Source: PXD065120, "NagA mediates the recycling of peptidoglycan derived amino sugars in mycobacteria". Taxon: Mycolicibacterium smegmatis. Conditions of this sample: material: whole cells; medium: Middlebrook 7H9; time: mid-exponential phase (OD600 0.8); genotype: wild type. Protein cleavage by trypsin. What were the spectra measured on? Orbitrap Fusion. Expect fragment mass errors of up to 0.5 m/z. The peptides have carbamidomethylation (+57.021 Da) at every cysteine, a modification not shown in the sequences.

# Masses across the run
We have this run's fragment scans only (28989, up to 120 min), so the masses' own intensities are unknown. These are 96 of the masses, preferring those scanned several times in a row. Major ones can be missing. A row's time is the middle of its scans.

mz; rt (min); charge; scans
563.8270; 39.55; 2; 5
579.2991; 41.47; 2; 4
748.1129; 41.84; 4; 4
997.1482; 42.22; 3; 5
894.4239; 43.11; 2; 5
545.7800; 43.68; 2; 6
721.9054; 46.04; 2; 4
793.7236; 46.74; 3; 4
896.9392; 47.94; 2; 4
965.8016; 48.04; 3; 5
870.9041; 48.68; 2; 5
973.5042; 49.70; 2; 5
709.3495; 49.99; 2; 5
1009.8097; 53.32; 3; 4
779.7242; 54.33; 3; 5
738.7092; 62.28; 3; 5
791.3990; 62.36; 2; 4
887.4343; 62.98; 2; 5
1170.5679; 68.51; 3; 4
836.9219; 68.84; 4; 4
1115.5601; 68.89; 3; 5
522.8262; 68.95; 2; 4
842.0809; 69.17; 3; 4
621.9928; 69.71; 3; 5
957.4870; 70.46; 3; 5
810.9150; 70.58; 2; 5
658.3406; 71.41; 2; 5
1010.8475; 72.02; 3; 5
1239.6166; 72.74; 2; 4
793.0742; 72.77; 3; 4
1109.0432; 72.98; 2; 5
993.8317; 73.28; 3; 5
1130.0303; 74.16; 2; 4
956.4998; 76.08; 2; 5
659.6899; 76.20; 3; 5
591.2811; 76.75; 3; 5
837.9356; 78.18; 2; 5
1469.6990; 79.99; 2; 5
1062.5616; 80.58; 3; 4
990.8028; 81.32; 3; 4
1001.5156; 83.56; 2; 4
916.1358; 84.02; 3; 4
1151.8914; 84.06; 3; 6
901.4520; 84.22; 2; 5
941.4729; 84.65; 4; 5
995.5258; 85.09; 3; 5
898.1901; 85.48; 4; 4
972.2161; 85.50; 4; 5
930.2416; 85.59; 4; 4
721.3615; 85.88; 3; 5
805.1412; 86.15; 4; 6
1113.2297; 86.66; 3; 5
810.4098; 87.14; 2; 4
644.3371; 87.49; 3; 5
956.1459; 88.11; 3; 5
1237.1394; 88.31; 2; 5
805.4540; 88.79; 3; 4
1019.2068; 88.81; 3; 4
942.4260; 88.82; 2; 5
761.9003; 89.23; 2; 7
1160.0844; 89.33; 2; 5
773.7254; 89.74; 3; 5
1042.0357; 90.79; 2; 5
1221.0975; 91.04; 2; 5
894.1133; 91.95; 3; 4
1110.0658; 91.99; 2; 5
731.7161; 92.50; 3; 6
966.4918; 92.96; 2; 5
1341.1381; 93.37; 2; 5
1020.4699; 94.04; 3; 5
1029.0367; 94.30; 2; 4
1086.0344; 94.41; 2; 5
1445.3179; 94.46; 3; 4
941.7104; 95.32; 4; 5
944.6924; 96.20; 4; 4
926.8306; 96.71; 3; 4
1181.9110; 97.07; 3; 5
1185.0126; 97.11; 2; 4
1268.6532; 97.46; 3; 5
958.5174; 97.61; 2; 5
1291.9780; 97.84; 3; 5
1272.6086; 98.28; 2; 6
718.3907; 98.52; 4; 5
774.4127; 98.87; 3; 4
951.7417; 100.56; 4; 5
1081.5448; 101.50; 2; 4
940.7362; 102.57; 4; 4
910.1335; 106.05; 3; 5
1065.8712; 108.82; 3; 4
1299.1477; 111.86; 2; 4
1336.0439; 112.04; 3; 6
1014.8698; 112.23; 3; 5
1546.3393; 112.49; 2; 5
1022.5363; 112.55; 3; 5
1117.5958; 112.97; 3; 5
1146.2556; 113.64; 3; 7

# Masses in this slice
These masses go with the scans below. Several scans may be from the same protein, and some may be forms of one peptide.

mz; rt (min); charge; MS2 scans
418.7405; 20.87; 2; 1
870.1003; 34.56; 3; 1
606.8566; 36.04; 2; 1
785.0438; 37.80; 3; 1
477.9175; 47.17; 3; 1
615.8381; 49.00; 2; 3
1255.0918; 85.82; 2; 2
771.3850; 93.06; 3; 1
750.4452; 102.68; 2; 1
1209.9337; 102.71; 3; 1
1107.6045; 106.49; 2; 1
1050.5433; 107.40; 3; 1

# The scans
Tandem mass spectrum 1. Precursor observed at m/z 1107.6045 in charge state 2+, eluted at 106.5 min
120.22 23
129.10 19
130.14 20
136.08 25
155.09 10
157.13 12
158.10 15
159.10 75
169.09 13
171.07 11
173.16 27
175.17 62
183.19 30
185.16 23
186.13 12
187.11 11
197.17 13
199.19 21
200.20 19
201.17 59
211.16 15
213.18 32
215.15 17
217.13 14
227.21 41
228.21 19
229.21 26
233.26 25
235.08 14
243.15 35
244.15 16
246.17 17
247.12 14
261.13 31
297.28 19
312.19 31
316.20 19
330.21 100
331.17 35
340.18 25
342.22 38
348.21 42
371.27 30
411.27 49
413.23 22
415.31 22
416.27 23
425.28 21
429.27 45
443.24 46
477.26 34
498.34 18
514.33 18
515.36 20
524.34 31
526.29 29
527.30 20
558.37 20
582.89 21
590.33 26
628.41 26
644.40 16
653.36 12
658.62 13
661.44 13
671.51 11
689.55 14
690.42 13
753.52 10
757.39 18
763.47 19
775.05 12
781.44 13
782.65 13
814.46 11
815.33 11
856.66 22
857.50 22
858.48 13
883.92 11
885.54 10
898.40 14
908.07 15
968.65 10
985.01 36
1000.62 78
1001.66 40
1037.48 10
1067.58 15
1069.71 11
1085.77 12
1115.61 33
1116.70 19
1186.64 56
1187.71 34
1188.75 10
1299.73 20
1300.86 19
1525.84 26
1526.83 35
Fragment annotation:
  120.22 immonium F
  157.13 y(1)-H2O+
  158.10 y(1)-NH3+
  175.17 y(1)+
  233.26 a(2)+
  243.15 b(2)-H2O+
  246.17 y(2)+
  261.13 b(2)+
  330.21 b(3)-H2O+
  348.21 b(3)+
  416.27 y(4)+
  443.24 b(4)-H2O+
  498.34 y(5)-NH3+
  515.36 y(5)+
  558.37 y(11)++
  590.33 b(5)+
  628.41 y(6)+
  661.44 a(6)+
  757.39 y(7)+
  763.47 y(15)++
  856.66 y(8)+
  1000.62 y(10)+
  1001.66 y(10)+ M+1
  1115.61 y(11)+
  1116.70 y(11)+ M+1
  1186.64 y(12)+
  1187.71 y(12)+ M+1
  1299.73 y(13)+
  1300.86 y(13)+ M+1
  1525.84 y(15)+
Proposed sequence: LFSLEVPEIADGSVEIVAVAR
Confidence: near certain, 99%

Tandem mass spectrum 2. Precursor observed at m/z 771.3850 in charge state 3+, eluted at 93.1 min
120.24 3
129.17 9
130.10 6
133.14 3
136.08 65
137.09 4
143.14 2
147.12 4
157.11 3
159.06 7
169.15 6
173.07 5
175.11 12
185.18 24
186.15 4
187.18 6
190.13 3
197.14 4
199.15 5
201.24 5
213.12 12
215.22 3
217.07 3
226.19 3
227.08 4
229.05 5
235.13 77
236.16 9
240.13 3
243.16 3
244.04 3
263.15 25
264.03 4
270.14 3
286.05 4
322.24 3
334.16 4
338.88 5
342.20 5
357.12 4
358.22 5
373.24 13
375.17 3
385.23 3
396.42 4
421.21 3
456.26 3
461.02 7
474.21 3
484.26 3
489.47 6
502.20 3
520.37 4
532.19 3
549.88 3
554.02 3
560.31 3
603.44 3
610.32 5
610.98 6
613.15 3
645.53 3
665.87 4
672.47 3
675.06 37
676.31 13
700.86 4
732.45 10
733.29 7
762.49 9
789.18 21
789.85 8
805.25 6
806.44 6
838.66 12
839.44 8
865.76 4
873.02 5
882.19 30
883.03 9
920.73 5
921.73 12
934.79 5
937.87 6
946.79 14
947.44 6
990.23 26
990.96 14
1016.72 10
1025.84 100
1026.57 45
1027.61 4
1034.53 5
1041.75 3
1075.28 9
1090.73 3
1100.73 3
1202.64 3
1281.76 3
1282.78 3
Fragment annotation:
  136.08 immonium Y
  175.11 y(1)+
  235.13 a(2)+
  263.15 b(2)+
  322.24 y(2)+
  334.16 b(3)+
  520.37 y(4)+
  532.19 b(5)-H2O+
  610.32 y(10)++
  675.06 y(11)++
  676.31 y(5)+
  732.45 y(12)++
  789.18 y(13)++
  838.66 y(14)++
  882.19 y(15)++
  946.79 y(16)++ or b(17)++
  990.23 y(17)++
  1016.72 y(18)-H2O++
  1025.84 y(18)++
  1075.28 y(19)++
Proposed sequence: YVASESVLDELEGEDRVVFR
Confidence: near certain, 99%

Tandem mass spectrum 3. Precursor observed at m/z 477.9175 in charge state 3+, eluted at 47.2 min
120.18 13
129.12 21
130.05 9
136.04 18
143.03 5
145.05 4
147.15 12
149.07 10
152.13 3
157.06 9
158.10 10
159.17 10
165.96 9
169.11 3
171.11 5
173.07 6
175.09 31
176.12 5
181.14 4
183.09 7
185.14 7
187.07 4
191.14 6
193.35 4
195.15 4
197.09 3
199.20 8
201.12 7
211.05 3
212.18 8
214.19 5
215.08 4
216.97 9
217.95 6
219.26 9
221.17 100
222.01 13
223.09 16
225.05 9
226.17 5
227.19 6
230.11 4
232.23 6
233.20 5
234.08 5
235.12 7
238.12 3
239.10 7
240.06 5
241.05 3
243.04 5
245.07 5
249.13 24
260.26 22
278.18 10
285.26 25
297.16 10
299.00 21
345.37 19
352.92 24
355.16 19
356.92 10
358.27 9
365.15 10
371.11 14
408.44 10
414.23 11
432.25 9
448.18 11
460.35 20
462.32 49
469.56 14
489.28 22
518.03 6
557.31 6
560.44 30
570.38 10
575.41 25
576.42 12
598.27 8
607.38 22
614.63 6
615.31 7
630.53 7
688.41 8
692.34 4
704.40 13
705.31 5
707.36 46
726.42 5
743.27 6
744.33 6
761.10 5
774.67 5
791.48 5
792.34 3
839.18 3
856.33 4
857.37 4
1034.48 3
Fragment annotation:
  120.18 immonium F
  175.09 y(1)+
  285.26 b(2)+
  345.37 y(3)+
  352.92 y(6)++
  460.35 y(4)+
  518.03 y(9)++
  607.38 y(5)+
  704.40 y(6)+
  705.31 y(6)+ M+1
  791.48 y(7)+
Proposed sequence: FHLDKSPFDAVR
Confidence: near certain, 99%

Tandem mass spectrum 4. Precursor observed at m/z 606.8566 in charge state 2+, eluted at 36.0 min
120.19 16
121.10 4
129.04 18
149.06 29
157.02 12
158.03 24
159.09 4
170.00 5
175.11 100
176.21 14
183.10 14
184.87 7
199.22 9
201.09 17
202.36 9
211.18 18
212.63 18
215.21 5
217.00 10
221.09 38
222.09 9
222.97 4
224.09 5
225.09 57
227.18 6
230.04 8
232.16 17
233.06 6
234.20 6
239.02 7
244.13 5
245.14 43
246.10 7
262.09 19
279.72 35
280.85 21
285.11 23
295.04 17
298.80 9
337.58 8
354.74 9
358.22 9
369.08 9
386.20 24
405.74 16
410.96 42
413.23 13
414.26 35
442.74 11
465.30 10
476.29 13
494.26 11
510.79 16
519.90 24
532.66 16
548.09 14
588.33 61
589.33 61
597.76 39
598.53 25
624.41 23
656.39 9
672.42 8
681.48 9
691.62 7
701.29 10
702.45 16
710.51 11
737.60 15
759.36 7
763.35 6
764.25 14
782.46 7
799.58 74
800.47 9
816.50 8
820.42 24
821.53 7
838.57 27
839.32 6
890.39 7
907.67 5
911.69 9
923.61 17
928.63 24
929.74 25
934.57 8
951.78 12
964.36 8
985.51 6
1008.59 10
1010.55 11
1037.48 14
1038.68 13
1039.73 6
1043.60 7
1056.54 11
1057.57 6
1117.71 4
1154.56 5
Fragment annotation:
  129.04 b(2)+
  175.11 y(1)+
  244.13 y(2)-H2O+
  245.14 y(2)-NH3+
  262.09 y(2)+
  285.11 b(3)+
  358.22 y(3)-NH3+
  386.20 a(4)+
  414.26 b(4)+
  476.29 y(4)+
  494.26 b(5)-NH3+
  597.76 precursor-H2O++
  624.41 b(6)+
  702.45 y(6)+
  737.60 b(7)+
  782.46 y(7)-NH3+
  799.58 y(7)+
  800.47 y(7)+ M+1
  820.42 b(8)-H2O+
  838.57 b(8)+
  923.61 a(9)+
  928.63 y(8)+
  934.57 b(9)-NH3+
Proposed sequence: GAREPLITLSR
Confidence: near certain, 99%

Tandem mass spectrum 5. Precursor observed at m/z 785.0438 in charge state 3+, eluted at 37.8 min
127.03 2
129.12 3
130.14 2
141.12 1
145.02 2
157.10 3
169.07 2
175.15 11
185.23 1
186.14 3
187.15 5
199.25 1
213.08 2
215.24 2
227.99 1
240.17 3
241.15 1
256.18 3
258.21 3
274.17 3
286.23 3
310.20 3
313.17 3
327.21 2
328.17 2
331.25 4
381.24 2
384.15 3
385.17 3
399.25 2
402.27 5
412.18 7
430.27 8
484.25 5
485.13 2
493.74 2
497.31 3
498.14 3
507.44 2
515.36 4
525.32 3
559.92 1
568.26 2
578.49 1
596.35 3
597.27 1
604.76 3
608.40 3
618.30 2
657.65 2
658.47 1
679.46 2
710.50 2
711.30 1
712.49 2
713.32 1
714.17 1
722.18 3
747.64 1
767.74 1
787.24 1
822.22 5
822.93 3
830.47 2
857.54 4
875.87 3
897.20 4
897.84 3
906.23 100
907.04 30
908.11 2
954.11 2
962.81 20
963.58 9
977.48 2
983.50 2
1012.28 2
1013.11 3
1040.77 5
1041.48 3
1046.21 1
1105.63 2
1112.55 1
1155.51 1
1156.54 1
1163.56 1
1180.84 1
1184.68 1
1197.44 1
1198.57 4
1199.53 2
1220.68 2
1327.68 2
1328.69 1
Fragment annotation:
  145.02 b(2)+
  175.15 y(1)+
  256.18 b(3)-H2O+
  274.17 b(3)+
  313.17 b(4)-H2O+
  331.25 b(4)+
  402.27 a(5)+
  430.27 b(5)+
  484.25 y(4)+
  485.13 y(4)+ M+1
  515.36 a(6)+
  525.32 b(6)-H2O+
  608.40 y(10)++
  857.54 y(15)++
  906.23 y(16)++
  962.81 y(17)++
  1012.28 y(18)++
  1040.77 y(19)++
  1198.57 y(10)-NH3+
  1199.53 y(10)-NH3+ M+1
Proposed sequence: GSEGVIPAAEQVPGERYEHGDR
Confidence: near certain, 99%

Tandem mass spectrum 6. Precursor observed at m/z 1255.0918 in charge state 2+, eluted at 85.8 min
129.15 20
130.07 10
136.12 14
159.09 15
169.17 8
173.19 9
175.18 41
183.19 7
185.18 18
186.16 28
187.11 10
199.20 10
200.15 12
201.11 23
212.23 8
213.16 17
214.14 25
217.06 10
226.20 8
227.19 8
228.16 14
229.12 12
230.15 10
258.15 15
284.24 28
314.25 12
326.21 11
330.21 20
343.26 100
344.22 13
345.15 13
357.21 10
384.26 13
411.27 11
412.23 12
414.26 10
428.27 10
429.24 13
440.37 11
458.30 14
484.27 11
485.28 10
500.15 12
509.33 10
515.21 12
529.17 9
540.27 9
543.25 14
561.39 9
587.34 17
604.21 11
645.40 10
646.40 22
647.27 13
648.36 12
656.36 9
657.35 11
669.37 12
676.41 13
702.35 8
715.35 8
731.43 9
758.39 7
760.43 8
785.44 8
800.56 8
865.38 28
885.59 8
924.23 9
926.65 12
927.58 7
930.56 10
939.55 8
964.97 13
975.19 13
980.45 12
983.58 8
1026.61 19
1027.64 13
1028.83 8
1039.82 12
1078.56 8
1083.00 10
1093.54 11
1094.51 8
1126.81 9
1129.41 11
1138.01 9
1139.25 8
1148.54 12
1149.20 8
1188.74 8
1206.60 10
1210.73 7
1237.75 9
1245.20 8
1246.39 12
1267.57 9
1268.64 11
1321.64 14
Fragment annotation:
  136.12 immonium Y
  175.18 y(1)+
  186.16 a(2)+
  214.14 b(2)+
  228.16 y(2)-H2O+
  326.21 y(3)-NH3+
  343.26 y(3)+
  345.15 b(3)+
  414.26 b(4)-H2O+
  458.30 y(4)+
  543.25 b(5)-H2O+
  561.39 b(5)+
  587.34 y(5)+
  646.40 a(6)+
  656.36 b(6)-H2O+
  657.35 b(6)-NH3+
  702.35 y(6)+
  800.56 b(8)-H2O+
  865.38 y(7)+
  975.19 y(17)++
  980.45 y(8)+
  1093.54 y(9)+
  1094.51 y(9)+ M+1
  1148.54 y(20)++
  1206.60 y(10)+
  1246.39 precursor-H2O++
  1321.64 y(11)+
Proposed sequence: NVMSELSGEKIDIIDYDEDPAR
Confidence: near certain, 99%

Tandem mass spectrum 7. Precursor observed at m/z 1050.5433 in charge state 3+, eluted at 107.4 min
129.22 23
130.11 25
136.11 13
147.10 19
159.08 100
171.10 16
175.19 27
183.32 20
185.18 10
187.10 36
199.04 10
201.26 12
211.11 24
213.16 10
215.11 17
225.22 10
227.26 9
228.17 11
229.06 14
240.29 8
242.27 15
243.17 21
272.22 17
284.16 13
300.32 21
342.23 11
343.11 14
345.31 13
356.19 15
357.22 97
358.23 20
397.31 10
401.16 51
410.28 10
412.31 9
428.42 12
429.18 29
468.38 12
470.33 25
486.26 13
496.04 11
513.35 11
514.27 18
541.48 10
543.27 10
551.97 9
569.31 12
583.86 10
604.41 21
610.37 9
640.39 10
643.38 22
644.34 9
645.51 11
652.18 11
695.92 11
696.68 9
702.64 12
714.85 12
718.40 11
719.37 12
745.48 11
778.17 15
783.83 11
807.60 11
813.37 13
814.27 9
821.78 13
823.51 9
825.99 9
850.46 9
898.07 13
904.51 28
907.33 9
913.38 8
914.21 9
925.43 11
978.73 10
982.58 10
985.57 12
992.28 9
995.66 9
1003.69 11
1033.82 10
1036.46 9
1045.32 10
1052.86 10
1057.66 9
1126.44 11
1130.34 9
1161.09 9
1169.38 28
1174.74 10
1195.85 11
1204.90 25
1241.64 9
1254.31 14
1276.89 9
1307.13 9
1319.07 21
Fragment annotation:
  130.11 y(1)-NH3+
  136.11 immonium Y
  147.10 y(1)+
  159.08 immonium W
  187.10 a(2)+
  215.11 b(2)+
  243.17 y(2)-NH3+
  357.22 y(3)+
  358.23 y(3)+ M+1
  401.16 b(3)+
  470.33 y(4)+
  486.26 a(4)+
  514.27 b(4)+
  643.38 b(5)+
  644.34 b(5)+ M+1
  813.37 b(7)+
  1169.38 y(21)++
  1204.90 y(22)++
  1254.31 y(23)++
Proposed sequence: DVWLEVASNTSAWTTRYETGADLLIPLK
Confidence: very likely, 90%

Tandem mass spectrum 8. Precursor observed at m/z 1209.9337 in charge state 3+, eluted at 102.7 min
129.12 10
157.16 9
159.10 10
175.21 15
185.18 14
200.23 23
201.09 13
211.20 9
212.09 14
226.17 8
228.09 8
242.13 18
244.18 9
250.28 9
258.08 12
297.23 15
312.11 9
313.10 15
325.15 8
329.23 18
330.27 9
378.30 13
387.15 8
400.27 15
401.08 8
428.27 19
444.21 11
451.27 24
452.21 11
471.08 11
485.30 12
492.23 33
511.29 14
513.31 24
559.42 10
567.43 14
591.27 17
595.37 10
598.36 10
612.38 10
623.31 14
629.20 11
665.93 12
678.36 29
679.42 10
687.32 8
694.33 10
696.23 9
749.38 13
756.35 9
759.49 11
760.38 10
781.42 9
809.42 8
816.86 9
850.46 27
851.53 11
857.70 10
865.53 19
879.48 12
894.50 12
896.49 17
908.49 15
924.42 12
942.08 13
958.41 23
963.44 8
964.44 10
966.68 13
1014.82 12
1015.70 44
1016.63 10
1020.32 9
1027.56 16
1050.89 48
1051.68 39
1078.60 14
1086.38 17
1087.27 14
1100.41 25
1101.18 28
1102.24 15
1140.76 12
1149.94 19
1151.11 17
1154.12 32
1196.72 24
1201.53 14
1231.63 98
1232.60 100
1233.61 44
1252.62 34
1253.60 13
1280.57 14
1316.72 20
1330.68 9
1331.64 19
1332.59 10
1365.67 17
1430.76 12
Fragment annotation:
  159.10 immonium W
  175.21 y(1)+
  185.18 b(2)+
  226.17 y(3)++
  242.13 b(3)+
  313.10 b(4)+
  451.27 y(3)+
  513.31 b(6)+
  612.38 b(7)+
  623.31 y(5)+
  879.48 b(17)++
  1020.32 y(8)+
  1050.89 b(21)++
  1140.76 b(23)-H2O++
  1149.94 b(23)++
  1154.12 y(22)++
  1231.63 y(11)+
  1330.68 y(12)+
Proposed sequence: LAGAEAVSLWHADADLHGVDAVVVPGGFSYGDYLR
Confidence: near certain, 99%

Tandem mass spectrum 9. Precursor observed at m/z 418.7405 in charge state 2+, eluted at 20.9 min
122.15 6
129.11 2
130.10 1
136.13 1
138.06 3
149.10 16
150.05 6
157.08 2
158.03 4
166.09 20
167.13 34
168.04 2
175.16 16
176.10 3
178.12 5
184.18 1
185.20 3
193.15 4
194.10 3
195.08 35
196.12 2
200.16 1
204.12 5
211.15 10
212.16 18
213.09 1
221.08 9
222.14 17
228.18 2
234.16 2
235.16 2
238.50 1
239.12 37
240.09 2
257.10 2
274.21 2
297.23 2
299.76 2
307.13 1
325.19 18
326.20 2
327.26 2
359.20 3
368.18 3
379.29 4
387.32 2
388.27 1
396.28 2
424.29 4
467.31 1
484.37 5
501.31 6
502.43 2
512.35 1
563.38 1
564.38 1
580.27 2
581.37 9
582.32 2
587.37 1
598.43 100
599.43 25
Fragment annotation:
  157.08 y(1)-H2O+
  158.03 y(1)-NH3+
  175.16 y(1)+
  211.15 a(2)+
  221.08 b(2)-H2O+
  222.14 b(2)-NH3+
  239.12 b(2)+
  257.10 y(2)-NH3+
  387.32 y(3)+
  484.37 y(4)-NH3+
  501.31 y(4)+
  502.43 y(4)+ M+1
  581.37 y(5)-NH3+
  582.32 y(5)-NH3+ M+1
  598.43 y(5)+
  599.43 y(5)+ M+1
Proposed sequence: THPNLVR
Confidence: near certain, 99%

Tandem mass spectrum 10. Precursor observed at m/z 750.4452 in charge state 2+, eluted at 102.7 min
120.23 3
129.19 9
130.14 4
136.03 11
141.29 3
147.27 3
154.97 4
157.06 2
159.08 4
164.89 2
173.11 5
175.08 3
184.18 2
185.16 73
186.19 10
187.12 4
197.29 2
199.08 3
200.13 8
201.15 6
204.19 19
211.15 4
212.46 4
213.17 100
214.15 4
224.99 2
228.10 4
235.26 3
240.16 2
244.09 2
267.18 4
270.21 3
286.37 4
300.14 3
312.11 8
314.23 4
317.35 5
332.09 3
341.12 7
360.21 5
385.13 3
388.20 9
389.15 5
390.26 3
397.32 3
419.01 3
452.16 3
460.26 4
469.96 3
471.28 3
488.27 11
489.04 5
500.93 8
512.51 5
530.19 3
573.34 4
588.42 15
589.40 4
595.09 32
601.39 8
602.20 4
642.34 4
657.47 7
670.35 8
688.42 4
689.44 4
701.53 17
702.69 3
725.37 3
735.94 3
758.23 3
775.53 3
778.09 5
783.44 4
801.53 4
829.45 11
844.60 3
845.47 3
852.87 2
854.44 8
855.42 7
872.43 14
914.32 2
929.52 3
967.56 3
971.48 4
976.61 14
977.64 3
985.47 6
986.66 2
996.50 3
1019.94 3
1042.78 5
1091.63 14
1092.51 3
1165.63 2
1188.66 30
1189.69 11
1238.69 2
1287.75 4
Fragment annotation:
  120.23 immonium F
  129.19 y(1)-H2O+
  147.27 y(1)+
  185.16 a(2)+
  204.19 y(2)+
  213.17 b(2)+
  317.35 y(3)+
  388.20 y(4)+
  588.42 y(6)+
  589.40 y(6)+ M+1
  595.09 y(11)++
  701.53 y(7)+
  702.69 y(7)+ M+1
  829.45 y(8)+
  976.61 y(9)+
  977.64 y(9)+ M+1
  1091.63 y(10)+
  1092.51 y(10)+ M+1
  1165.63 b(11)-H2O+
  1188.66 y(11)+
  1189.69 y(11)+ M+1
  1287.75 y(12)+
Proposed sequence: VIVPDFQLSLAIGK
Confidence: near certain, 99%

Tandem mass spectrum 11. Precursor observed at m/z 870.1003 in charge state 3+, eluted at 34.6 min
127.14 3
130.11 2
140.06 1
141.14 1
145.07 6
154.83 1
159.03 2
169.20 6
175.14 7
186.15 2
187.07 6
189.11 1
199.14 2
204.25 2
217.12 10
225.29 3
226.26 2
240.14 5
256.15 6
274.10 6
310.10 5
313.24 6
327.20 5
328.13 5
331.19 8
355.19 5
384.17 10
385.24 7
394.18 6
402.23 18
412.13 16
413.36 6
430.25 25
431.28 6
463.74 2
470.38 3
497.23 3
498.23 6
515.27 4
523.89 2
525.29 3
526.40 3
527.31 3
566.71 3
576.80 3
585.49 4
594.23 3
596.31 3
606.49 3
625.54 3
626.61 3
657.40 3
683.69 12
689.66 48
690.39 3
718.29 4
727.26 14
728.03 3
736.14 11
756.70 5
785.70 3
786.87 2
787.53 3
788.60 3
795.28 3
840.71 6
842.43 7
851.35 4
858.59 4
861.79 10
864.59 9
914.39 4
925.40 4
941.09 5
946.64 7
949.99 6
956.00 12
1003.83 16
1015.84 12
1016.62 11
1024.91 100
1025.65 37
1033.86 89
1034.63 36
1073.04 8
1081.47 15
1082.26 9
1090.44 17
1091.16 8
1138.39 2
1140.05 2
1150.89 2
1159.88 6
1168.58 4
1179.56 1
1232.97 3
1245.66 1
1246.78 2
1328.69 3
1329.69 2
Compared with scan 5, this peptide measures about 255.17 Da heavier. Shared peaks include scan 5's b(2)+, b(4)+ and y(1)+. Moved by the same mass, divided by the ion's charge: that scan's y(10)++ to 736.14 (y(12)++ here), y(16)++ to 1033.86 (y(18)++ here).
Fragment annotation:
  127.14 b(2)-H2O+
  145.07 b(2)+
  175.14 y(1)+
  313.24 b(4)-H2O+
  331.19 b(4)+
  402.23 a(5)+
  412.13 b(5)-H2O+
  430.25 y(3)+ or b(5)+
  525.29 b(6)-H2O+
  689.66 y(18)+++
  736.14 y(12)++
  864.59 precursor-H2O+++
  1003.83 b(19)++
  1024.91 y(18)-H2O++ or y(18)-NH3++
  1033.86 y(18)++
  1090.44 y(19)++ or b(21)++
Proposed sequence: GSEGVIPAAEQVPGERYEHGDRVR
Confidence: near certain, 99%

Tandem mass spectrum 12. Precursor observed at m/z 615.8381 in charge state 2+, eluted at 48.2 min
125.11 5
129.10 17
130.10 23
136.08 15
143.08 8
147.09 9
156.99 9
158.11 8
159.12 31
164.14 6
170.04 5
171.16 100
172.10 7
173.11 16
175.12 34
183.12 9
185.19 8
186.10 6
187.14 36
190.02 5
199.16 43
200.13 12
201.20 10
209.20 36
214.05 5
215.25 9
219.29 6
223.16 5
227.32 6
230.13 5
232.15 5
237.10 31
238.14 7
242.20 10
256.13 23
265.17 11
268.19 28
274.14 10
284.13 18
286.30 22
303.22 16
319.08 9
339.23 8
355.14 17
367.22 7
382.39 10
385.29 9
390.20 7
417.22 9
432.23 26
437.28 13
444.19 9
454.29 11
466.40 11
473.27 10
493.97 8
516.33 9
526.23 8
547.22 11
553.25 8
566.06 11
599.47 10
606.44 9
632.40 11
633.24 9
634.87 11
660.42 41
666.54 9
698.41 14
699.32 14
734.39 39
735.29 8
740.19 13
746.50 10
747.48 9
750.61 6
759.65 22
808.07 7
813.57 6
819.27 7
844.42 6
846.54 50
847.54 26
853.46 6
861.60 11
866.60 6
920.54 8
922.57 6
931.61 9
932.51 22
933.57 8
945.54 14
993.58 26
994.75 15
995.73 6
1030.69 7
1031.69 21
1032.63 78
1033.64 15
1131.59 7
Fragment annotation:
  171.16 a(2)+
  175.12 y(1)+
  199.16 b(2)+
  232.15 y(2)+
  268.19 b(3)-H2O+
  286.30 b(3)+
  303.22 y(3)+
  367.22 b(4)-H2O+
  385.29 b(4)+
  432.23 y(4)+
  454.29 b(5)-H2O+
  547.22 y(5)+
  660.42 y(6)+
  666.54 b(7)-H2O+
  846.54 y(8)+
  847.54 y(8)+ M+1
  945.54 y(9)+
  1032.63 y(10)+
  1033.64 y(10)+ M+1
  1131.59 y(11)+
Proposed sequence: VVSVSVIDEAGR
Confidence: near certain, 99%

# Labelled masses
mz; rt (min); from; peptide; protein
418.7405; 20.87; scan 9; THPNLVR; nusA
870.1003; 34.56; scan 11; GSEGVIPAAEQVPGERYEHGDRVR; nusA
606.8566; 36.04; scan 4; GAREPLITLSR; nusA
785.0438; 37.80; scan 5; GSEGVIPAAEQVPGERYEHGDR; nusA
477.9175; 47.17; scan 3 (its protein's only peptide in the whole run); FHLDKSPFDAVR; catA (rests on one peptide)
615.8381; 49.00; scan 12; VVSVSVIDEAGR; nusA
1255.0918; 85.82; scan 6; NVMSELSGEKIDIIDYDEDPAR; nusA
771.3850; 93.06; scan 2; YVASESVLDELEGEDRVVFR; purQ
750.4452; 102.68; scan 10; VIVPDFQLSLAIGK; nusA
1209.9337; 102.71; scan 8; LAGAEAVSLWHADADLHGVDAVVVPGGFSYGDYLR; purQ
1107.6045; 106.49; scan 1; LFSLEVPEIADGSVEIVAVAR; nusA
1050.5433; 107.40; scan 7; DVWLEVASNTSAWTTRYETGADLLIPLK; purQ

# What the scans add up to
- Scans 1, 4, 5, 6, 9, 10, 11 and 12: 8 peptides of Transcription termination/antitermination protein NusA (nusA, I7G703). These scans cover residues 141-164, 173-190, 192-212, 245-266, 277-288 and 292-305 of its 343 residues.
- Scans 2, 7 and 8: 3 peptides of Phosphoribosylformylglycinamidine synthase subunit PurQ (purQ, I7FTA1). These scans cover residues 25-59, 115-142 and 148-167 of its 224 residues.